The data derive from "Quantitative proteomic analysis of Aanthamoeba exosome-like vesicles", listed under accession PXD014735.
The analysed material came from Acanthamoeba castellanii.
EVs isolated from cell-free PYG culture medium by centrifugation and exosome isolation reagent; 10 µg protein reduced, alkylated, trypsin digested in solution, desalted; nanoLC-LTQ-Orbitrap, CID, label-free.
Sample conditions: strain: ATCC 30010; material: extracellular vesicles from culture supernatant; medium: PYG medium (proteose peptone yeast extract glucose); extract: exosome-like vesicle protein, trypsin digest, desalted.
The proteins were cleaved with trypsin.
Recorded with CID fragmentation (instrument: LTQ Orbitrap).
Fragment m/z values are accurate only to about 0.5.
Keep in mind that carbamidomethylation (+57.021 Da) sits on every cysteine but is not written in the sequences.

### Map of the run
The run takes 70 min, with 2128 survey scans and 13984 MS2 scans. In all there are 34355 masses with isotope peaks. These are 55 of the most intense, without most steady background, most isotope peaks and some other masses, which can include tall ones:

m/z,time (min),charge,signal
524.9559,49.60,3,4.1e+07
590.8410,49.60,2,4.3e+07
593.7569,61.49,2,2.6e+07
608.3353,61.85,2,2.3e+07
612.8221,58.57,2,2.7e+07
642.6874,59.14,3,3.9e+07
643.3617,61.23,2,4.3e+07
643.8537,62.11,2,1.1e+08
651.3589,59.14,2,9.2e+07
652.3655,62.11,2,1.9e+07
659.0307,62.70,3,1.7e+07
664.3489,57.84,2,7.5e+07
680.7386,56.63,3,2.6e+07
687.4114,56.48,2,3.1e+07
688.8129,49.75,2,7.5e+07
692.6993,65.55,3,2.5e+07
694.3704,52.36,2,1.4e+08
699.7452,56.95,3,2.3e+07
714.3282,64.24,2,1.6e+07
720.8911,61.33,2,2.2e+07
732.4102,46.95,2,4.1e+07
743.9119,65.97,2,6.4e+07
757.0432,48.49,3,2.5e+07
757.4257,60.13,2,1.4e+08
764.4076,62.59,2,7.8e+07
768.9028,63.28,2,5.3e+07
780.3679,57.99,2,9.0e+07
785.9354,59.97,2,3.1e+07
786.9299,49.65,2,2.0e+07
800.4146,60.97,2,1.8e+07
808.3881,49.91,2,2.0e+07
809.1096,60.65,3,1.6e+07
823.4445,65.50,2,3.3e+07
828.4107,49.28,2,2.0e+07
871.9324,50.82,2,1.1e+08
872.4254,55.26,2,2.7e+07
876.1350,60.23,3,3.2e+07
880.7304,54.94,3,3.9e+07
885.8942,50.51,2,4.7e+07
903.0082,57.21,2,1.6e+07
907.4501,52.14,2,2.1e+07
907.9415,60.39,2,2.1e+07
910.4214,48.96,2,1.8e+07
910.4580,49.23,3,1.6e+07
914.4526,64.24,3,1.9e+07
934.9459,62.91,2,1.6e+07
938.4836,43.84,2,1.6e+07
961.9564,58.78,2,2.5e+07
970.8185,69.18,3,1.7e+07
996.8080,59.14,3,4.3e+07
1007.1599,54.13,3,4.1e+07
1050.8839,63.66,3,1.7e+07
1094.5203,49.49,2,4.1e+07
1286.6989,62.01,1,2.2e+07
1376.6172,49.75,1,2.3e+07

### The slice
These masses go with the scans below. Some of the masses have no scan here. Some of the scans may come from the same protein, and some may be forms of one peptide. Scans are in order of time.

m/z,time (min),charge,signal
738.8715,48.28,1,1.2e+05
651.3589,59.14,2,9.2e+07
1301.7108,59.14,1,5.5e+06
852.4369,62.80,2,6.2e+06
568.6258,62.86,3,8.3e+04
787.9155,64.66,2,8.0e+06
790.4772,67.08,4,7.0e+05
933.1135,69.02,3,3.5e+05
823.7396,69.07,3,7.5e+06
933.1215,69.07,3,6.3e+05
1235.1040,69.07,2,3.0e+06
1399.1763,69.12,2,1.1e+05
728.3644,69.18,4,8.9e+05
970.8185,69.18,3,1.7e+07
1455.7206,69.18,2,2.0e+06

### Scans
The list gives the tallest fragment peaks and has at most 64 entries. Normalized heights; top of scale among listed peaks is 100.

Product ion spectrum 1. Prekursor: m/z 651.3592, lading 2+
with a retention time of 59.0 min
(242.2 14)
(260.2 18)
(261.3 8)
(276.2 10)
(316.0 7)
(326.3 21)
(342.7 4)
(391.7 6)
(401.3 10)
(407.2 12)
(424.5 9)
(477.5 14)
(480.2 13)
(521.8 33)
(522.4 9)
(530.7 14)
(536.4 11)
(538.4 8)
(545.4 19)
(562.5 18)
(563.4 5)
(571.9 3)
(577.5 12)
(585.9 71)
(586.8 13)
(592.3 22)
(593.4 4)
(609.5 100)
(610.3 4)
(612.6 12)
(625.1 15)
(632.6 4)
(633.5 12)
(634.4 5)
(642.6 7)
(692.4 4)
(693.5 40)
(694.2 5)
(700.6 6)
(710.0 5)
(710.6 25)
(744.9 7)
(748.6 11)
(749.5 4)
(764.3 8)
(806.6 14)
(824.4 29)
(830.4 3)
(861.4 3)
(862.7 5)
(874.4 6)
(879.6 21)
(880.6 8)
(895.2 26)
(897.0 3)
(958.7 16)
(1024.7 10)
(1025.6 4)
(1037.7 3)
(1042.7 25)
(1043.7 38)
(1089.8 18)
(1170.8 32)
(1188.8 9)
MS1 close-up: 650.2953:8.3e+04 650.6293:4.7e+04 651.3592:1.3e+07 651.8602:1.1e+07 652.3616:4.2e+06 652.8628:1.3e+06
Peak labels: y2 +QL (260.2); y3 +F (407.2); y5 +NA (592.3); y6 +T (693.5); y8 +DA (879.6); y10 +PL (1089.8); y11 +V (1188.8); b5 (538.4); b6 +A (609.5); b7 +T (710.6); b8 +N (824.4); b10 +AF (1042.7); b11 +Q (1170.8); y2-H2O (242.2); y8-H2O (861.4); b7-H2O (692.4); b8-H2O (806.6); b10-H2O (1024.7); prec-H2O²⁺ (642.6); y5 13C (593.4); b6 13C (610.3); y8 13C (880.6)
Peptide call: LVPLDATNAFQL (0.99)
Protein: Inosineuridine preferring nucleoside hydrolase family protein (ACA1_101060, L8GG65)

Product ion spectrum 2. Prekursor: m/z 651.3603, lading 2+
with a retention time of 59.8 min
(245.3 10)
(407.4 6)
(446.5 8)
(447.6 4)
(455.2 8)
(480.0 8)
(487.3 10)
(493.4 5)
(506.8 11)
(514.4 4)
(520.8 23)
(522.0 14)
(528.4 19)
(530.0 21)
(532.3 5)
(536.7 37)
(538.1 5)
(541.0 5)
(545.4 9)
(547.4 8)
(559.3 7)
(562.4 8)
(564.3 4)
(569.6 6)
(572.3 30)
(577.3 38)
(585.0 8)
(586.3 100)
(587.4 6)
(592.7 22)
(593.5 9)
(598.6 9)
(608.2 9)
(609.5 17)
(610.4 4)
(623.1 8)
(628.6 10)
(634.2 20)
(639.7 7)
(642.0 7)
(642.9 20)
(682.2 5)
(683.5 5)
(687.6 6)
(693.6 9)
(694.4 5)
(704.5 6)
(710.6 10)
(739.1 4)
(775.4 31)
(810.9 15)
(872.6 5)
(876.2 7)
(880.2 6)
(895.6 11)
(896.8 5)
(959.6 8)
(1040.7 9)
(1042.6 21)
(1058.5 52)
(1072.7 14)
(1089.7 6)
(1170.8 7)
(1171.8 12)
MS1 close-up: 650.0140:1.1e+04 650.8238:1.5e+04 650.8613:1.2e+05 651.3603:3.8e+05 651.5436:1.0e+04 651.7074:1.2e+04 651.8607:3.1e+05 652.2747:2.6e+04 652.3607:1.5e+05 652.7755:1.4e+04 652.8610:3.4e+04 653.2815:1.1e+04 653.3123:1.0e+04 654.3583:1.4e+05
Same precursor as scan 1. The peaks in common include that scan's b6, b7, b10, y3, y6 and y10.
Peak labels: y3 +FQL (407.4); y6 +TNA (693.6); y10 (1089.7); b6 (609.5); b7 +T (710.6); b9 +NA (895.6); b10 +F (1042.6); y10-NH3 (1072.7); y11-NH3 (1171.8); b6 13C (610.4); y6 13C (694.4); b9 13C (896.8)
Peptide call: LVPLDATNAFQL (0.99)
Protein: Inosineuridine preferring nucleoside hydrolase family protein (ACA1_101060, L8GG65)

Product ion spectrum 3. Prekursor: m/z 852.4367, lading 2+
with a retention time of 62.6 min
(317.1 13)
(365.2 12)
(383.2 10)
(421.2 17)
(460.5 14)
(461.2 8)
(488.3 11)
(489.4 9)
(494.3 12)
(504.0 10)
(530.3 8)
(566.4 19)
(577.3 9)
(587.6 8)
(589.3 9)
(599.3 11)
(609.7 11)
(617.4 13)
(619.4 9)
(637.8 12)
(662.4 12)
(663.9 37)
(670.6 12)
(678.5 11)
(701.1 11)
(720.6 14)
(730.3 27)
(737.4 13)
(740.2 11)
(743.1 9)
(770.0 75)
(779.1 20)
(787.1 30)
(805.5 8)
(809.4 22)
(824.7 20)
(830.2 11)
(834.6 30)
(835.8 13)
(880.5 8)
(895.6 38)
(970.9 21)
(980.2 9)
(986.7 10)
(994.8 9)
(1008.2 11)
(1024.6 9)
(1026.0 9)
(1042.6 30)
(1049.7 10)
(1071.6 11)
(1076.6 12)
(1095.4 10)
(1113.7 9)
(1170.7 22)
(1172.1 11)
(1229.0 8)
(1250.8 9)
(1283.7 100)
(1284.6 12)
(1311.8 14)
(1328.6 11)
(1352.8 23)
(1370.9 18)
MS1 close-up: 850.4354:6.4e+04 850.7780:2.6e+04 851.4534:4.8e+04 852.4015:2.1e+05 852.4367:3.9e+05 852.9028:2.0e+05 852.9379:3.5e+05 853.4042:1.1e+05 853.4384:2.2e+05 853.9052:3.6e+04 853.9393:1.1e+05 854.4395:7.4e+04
Relative to scan 2, this peptide measures about 402.15 Da heavier. Recurring here: that scan's b9 and b10. Shifted by that mass: that scan's y3 to 809.4 (y6 here).
Peak labels: y3 +SWE (421.2); y5 +QL (662.4); y6 +F (809.4); y7 +A (880.5); b9 (895.6); b10 +F (1042.6); b11 +Q (1170.7); b12 +L (1283.7); b13 +S (1370.9); b10-H2O (1024.6); b13-H2O (1352.8); b12 13C (1284.6)
Peptide call: LVPLDATNAFQLSWE (0.99)
Protein: Inosineuridine preferring nucleoside hydrolase family protein (ACA1_101060, L8GG65)

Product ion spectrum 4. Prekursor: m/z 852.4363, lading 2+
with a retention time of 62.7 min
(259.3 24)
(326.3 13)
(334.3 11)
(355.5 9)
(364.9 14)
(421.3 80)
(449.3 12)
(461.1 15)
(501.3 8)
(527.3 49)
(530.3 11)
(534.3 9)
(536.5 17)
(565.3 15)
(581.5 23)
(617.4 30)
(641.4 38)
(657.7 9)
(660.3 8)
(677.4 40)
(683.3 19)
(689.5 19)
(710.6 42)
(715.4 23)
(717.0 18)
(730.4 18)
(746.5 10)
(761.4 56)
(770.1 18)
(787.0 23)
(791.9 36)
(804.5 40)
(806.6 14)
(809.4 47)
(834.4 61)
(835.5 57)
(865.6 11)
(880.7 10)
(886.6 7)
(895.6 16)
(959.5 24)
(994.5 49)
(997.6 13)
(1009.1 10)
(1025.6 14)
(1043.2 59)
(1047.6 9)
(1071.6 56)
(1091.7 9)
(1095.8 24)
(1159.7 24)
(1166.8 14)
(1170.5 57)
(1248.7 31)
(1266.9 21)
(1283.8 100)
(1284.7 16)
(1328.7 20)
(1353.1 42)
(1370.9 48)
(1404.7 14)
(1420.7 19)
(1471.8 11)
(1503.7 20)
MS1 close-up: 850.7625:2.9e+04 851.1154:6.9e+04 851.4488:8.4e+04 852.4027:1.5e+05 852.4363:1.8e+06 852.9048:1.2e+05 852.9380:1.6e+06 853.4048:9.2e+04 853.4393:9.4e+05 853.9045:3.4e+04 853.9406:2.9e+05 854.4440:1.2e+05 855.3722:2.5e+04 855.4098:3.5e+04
Same precursor as scan 3 and at about the same time. Shared peaks include that scan's b9, b12, b13, y3 and y6.
Peak labels: y2 +WE (334.3); y3 +S (421.3); y4 +L (534.3); y6 +FQ (809.4); y8 +NA (994.5); y10 +AT (1166.8); b7 (710.6); b9 +NA (895.6); b12 +FQL (1283.8); b13 +S (1370.9); b8-H2O (806.6); b10-NH3 (1025.6); a6 (581.5); b12 13C (1284.7)
Peptide call: LVPLDATNAFQLSWE (0.99)
Protein: Inosineuridine preferring nucleoside hydrolase family protein (ACA1_101060, L8GG65)

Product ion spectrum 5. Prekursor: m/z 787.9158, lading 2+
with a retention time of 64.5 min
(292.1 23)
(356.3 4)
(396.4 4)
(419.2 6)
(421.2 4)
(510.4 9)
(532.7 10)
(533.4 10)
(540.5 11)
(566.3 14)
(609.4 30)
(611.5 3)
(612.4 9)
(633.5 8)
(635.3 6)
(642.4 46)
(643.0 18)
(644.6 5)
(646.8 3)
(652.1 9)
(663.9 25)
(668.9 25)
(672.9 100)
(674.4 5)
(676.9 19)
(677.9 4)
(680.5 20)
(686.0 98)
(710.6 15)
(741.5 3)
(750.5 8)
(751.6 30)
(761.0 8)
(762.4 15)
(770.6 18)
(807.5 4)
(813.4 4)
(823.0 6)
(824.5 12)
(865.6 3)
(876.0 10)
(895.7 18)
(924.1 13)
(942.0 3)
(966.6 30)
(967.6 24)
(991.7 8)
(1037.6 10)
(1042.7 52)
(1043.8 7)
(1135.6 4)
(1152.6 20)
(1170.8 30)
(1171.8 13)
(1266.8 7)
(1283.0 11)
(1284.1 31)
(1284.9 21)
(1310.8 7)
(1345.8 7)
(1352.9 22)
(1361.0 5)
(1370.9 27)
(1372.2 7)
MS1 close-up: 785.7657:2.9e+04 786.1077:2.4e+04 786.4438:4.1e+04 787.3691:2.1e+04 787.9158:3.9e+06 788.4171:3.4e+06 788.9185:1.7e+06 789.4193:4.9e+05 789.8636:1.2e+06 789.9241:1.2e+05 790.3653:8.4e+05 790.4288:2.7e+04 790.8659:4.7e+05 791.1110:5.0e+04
Compared with scan 4, the neutral mass is about 129.04 Da lighter. The peaks in common include that scan's b7, b9 and b13. Moved by the same mass: that scan's y6 to 680.5 (y5 here), y8 to 865.6 (y7 here), y10 to 1037.6 (y9 here).
Peak labels: y4 (533.4); y5 +F (680.5); y6 +A (751.6); y7 +N (865.6); y8 +T (966.6); y9 +A (1037.6); y10 +D (1152.6); b6 (609.4); b7 +T (710.6); b8 +N (824.5); b9 +A (895.7); b10 +F (1042.7); b11 +Q (1170.8); b13 +LS (1370.9); y10-NH3 (1135.6); y12-NH3 (1345.8); b8-NH3 (807.5); b12-NH3 (1266.8); b13-H2O (1352.9); y8 13C (967.6); b10 13C (1043.8); b11 13C (1171.8)
Peptide call: LVPLDATNAFQLSW (0.99)
Protein: Inosineuridine preferring nucleoside hydrolase family protein (ACA1_101060, L8GG65)

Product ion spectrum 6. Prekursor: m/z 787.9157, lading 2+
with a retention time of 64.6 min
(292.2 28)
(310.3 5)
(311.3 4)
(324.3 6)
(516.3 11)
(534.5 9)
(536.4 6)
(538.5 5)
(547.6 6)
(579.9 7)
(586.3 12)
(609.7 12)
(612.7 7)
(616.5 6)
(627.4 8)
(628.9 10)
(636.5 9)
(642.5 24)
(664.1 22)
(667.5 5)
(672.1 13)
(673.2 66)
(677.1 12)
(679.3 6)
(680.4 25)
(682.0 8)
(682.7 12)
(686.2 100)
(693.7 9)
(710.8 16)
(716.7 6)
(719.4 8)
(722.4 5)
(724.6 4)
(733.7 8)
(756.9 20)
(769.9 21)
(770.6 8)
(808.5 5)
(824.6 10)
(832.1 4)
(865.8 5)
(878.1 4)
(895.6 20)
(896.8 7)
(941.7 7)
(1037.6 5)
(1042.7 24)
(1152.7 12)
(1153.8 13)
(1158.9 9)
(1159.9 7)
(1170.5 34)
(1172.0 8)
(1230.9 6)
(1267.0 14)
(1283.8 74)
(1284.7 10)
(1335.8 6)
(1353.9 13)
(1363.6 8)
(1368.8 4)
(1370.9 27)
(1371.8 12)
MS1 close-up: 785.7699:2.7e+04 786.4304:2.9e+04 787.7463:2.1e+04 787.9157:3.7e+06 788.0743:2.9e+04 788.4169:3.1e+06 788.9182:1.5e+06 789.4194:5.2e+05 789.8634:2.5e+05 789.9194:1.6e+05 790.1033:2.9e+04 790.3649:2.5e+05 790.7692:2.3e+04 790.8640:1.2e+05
The same precursor as scan 5 and at about the same time. Shared peaks include that scan's b8, b9, b10, b11, b13, y5, y9 and y10.
Peak labels: y2 +SW (292.2); y5 +FQL (680.4); y9 (1037.6); y10 +D (1152.7); b3 +LVP (310.3); b5 +LD (538.5); b6 +A (609.7); b8 +TN (824.6); b9 +A (895.6); b10 +F (1042.7); b11 +Q (1170.5); b12 +L (1283.8); b13 +S (1370.9); y4-NH3 (516.3); b11-NH3 (1153.8); b13-NH3 (1353.9); b12 13C (1284.7); b13 13C (1371.8)
Peptide call: LVPLDATNAFQLSW (0.99)
Protein: Inosineuridine preferring nucleoside hydrolase family protein (ACA1_101060, L8GG65)

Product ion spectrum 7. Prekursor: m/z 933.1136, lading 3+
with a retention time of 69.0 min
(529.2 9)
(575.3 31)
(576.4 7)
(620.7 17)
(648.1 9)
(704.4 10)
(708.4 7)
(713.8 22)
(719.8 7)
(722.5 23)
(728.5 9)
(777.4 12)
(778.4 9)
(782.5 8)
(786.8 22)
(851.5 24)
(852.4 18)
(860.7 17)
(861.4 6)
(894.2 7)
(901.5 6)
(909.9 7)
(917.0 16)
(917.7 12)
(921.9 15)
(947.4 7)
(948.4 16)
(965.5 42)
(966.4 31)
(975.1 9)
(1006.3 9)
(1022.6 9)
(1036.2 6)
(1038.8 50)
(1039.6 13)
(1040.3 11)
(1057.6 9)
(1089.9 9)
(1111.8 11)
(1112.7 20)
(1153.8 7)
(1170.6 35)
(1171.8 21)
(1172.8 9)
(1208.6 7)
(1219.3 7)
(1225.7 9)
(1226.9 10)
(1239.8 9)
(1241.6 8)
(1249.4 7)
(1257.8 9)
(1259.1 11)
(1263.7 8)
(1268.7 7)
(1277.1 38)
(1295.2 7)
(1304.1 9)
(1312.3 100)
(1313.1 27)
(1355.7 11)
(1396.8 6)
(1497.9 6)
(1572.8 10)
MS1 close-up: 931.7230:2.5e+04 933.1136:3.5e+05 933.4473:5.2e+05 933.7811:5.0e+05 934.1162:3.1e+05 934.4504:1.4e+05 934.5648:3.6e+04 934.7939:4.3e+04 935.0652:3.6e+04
Peak labels: y5 (575.3); y7 +EF (851.5); y8 +N (965.5); y10 +FL (1225.7); b8 (782.5); b10 +FQ (1057.6); b11 +L (1170.6); b12 +S (1257.8); b14 +WE (1572.8); b14²⁺ (786.8); b15²⁺ +F (860.7); b16²⁺ +L (917.0); b18²⁺ +NE (1038.8); b22²⁺ (1277.1); b23²⁺ +A (1312.3); y6-H2O (704.4); y8-H2O (947.4); y8-NH3 (948.4); y10-NH3 (1208.6); b11-NH3 (1153.8); a9 (901.5); y6 or b13²⁺ (722.5); y5 13C (576.4); y8 13C (966.4); b11 13C (1171.8)
Peptide call: VPLDATNAFQLSWEFLNEFDDVAR (0.90)
Protein: Inosineuridine preferring nucleoside hydrolase family protein (ACA1_101060, L8GG65)

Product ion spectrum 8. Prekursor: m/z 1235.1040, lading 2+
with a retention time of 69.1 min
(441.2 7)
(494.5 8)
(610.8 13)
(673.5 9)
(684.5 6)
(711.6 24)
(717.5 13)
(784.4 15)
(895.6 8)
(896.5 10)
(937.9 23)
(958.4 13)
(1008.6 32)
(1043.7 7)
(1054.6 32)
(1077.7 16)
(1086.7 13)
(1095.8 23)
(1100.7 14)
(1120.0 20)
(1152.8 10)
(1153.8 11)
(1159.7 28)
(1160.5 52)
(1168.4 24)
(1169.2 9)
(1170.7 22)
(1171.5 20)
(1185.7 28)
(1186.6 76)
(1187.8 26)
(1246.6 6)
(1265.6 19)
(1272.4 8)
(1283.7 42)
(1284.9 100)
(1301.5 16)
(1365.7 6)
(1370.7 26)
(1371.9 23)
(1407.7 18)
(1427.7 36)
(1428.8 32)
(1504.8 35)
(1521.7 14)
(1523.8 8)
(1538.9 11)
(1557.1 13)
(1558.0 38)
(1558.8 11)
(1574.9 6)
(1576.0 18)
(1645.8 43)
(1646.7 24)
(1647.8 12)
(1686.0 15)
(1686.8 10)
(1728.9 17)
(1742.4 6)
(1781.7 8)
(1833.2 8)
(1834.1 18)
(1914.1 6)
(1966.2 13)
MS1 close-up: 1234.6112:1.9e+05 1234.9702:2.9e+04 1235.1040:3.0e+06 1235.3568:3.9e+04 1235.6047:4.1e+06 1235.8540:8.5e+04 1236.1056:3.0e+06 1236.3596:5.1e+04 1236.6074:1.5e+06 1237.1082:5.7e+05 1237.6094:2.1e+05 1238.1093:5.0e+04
Against scan 3, this peptide measures about 765.33 Da heavier. Shared peaks include that scan's b9, b11, b12 and b13. Shifted by that mass: that scan's y3 to 1186.6 (y9 here), y5 to 1427.7 (y11 here), y6 to 1574.9 (y12 here), y7 to 1645.8 (y13 here).
Peak labels: y6 (784.4); y9 +SWE (1186.6); y11 +QL (1427.7); y12 +F (1574.9); y13 +A (1645.8); b9 (895.6); b11 +FQ (1170.7); b12 +L (1283.7); b13 +S (1370.7); b15 +WE (1686.0); y7-NH3 (896.5); y16-H2O (1914.1); b14-H2O (1538.9); y9 13C (1187.8); b13 13C (1371.9); y11 13C (1428.8); y13 13C (1646.7); b15 13C (1686.8)
Peptide call: LVPLDATNAFQLSWEFLNEFD (0.90)
Protein: Inosineuridine preferring nucleoside hydrolase family protein (ACA1_101060, L8GG65)

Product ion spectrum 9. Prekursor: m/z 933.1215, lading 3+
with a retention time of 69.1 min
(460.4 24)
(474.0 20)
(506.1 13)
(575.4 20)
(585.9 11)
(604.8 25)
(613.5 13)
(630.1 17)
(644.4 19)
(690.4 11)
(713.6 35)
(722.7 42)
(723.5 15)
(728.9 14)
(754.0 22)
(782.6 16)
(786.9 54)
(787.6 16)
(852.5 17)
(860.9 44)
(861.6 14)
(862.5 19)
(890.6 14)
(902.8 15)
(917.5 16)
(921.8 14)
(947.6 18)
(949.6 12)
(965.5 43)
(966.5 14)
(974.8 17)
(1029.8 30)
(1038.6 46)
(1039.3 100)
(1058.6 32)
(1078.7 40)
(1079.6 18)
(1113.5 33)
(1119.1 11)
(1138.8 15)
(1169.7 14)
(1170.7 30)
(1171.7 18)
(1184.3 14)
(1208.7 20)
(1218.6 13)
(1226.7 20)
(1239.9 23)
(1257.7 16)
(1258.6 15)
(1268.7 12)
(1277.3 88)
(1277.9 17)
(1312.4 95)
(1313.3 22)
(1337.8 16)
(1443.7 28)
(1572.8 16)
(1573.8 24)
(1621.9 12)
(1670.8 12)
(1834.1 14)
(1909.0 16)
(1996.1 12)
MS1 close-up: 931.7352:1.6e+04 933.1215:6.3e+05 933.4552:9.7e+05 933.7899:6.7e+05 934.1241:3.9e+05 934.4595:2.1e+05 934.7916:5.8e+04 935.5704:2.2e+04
The same precursor as scan 7 and at about the same time. Recurring here: scan 7's b12, b14, b14²⁺, b15²⁺, b18²⁺, b23²⁺, y5 and y8.
Peak labels: y4 (460.4); y5 +D (575.4); y8 +NEF (965.5); y9 +L (1078.7); y10²⁺ +F (613.5); b8 (782.6); b11 +FQL (1170.7); b12 +S (1257.7); b13 +W (1443.7); b14 +E (1572.8); b14²⁺ (786.9); b15²⁺ +F (860.9); b18²⁺ +LNE (1038.6); b20²⁺ +FD (1169.7); b23²⁺ +DVA (1312.4); y8-H2O (947.6); y10-NH3 (1208.7); y11-NH3 (1337.8); b13-H2O²⁺ (713.6); b13²⁺ or y6 (722.7); y8 13C (966.5); y9 13C (1079.6); b11 13C (1171.7); b12 13C (1258.6)
Peptide call: VPLDATNAFQLSWEFLNEFDDVAR (0.90)
Protein: Inosineuridine preferring nucleoside hydrolase family protein (ACA1_101060, L8GG65)

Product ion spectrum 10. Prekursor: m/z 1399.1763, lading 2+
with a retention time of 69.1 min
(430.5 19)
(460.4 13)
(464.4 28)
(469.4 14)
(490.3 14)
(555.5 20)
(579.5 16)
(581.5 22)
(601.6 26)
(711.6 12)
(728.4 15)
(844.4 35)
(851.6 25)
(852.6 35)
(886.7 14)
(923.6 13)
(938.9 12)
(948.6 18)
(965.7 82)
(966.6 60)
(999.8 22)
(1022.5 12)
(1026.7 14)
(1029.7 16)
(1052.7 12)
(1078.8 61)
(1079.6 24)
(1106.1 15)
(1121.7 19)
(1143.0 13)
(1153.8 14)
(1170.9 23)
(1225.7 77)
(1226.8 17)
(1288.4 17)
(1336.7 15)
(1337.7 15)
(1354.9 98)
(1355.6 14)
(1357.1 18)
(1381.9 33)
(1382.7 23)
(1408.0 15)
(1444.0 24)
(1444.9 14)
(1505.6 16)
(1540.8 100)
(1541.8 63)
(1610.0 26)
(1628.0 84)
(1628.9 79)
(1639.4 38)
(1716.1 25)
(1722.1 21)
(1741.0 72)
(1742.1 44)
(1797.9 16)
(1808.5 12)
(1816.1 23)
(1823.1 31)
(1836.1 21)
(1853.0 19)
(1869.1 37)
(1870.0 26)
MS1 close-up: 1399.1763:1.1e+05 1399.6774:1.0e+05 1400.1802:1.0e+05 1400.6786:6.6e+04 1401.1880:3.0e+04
Same neutral mass as scan 9, in a different charge state and at about the same time. Shared peaks include that scan's b11, b13, y4, y8 and y9.
Peak labels: y4 (460.4); y7 +EFD (851.6); y8 +N (965.7); y9 +L (1078.8); y10 +F (1225.7); y11 +E (1354.9); y12 +W (1540.8); y13 +S (1628.0); y14 +L (1741.0); y15 +Q (1869.1); b7 (711.6); b11 (1170.9); b13 +SW (1444.0); y8-NH3 (948.6); y11-H2O (1336.7); b6-H2O (579.5); b11-NH3 (1153.8); b16-NH3 (1816.1); a10 (1029.7); y8 13C (966.6); y9 13C (1079.6); y10 13C (1226.8); y11-H2O 13C (1337.7); b13 13C (1444.9); y12 13C (1541.8); y13 13C (1628.9); y14 13C (1742.1); y15 13C (1870.0)
Peptide call: VPLDATNAFQLSWEFLNEFDDVAR (0.90)
Protein: Inosineuridine preferring nucleoside hydrolase family protein (ACA1_101060, L8GG65)

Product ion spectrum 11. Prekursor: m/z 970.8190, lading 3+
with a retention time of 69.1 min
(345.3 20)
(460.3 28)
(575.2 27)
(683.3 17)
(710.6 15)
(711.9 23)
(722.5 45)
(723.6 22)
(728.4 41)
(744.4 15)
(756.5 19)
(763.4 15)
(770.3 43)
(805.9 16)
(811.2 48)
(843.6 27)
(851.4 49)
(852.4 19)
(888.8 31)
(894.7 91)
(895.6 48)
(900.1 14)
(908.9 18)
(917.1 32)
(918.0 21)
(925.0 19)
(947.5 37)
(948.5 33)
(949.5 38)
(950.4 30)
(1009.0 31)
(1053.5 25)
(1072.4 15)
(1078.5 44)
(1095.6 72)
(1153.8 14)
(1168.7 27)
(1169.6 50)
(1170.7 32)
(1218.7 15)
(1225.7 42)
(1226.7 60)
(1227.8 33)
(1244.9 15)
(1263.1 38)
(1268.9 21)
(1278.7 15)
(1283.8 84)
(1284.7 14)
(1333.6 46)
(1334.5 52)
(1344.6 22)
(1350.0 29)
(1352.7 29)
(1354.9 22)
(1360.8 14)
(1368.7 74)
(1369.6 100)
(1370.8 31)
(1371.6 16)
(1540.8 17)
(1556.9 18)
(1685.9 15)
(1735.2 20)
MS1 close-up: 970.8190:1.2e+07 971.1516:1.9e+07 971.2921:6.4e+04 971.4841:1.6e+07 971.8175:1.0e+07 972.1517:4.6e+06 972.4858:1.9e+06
Relative to scan 9, the neutral mass is about 113.09 Da heavier. The peaks in common include scan 9's y4 and y9. Shifted by that mass, divided by the ion's charge: that scan's b13 to 1556.9 (b14 here), b14 to 1685.9 (b15 here), b14²⁺ to 843.6 (b15²⁺ here), b15²⁺ to 917.1 (b16²⁺ here), b23²⁺ to 1368.7 (b24²⁺ here).
Peak labels: y3 +VAR (345.3); y4 +D (460.3); y6 +FD (722.5); y7 +E (851.4); y9 +LN (1078.5); y10 +F (1225.7); y12 +WE (1540.8); y16²⁺ (1009.0); y21²⁺ (1244.9); y23²⁺ +PL (1350.0); b7 (710.6); b14 (1556.9); b15 +E (1685.9); b15²⁺ (843.6); b16²⁺ +F (917.1); b20²⁺ (1168.7); b23²⁺ +DDV (1333.6); b24²⁺ +A (1368.7); b12 or b22²⁺ (1283.8); y6 13C (723.6); y7 13C (852.4)
Peptide call: LVPLDATNAFQLSWEFLNEFDDVAR (0.99)
Protein: Inosineuridine preferring nucleoside hydrolase family protein (ACA1_101060, L8GG65)

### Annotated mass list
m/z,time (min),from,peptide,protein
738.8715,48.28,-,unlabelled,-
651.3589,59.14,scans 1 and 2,LVPLDATNAFQL,Inosineuridine preferring nucleoside hydrolase family protein (L8GG65)
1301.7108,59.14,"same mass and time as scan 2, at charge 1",LVPLDATNAFQL,Inosineuridine preferring nucleoside hydrolase family protein (L8GG65)
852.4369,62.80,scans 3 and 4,LVPLDATNAFQLSWE,Inosineuridine preferring nucleoside hydrolase family protein (L8GG65)
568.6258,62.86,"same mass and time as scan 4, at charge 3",LVPLDATNAFQLSWE,Inosineuridine preferring nucleoside hydrolase family protein (L8GG65)
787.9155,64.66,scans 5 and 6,LVPLDATNAFQLSW,Inosineuridine preferring nucleoside hydrolase family protein (L8GG65)
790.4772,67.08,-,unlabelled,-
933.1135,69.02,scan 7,VPLDATNAFQLSWEFLNEFDDVAR,Inosineuridine preferring nucleoside hydrolase family protein (L8GG65)
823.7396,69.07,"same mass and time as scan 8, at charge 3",LVPLDATNAFQLSWEFLNEFD,Inosineuridine preferring nucleoside hydrolase family protein (L8GG65)
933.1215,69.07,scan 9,VPLDATNAFQLSWEFLNEFDDVAR,Inosineuridine preferring nucleoside hydrolase family protein (L8GG65)
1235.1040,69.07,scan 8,LVPLDATNAFQLSWEFLNEFD,Inosineuridine preferring nucleoside hydrolase family protein (L8GG65)
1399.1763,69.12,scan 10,VPLDATNAFQLSWEFLNEFDDVAR,Inosineuridine preferring nucleoside hydrolase family protein (L8GG65)
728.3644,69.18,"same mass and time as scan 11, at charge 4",LVPLDATNAFQLSWEFLNEFDDVAR,Inosineuridine preferring nucleoside hydrolase family protein (L8GG65)
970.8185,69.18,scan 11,LVPLDATNAFQLSWEFLNEFDDVAR,Inosineuridine preferring nucleoside hydrolase family protein (L8GG65)
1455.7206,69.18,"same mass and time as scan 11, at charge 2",LVPLDATNAFQLSWEFLNEFDDVAR,Inosineuridine preferring nucleoside hydrolase family protein (L8GG65)

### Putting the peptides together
- Scans 1, 2, 3, 4, 5, 6, 7, 8, 9, 10 and 11: 6 peptides of Inosineuridine preferring nucleoside hydrolase family protein (ACA1_101060, L8GG65). These scans cover residues 221-245 of its 340 residues.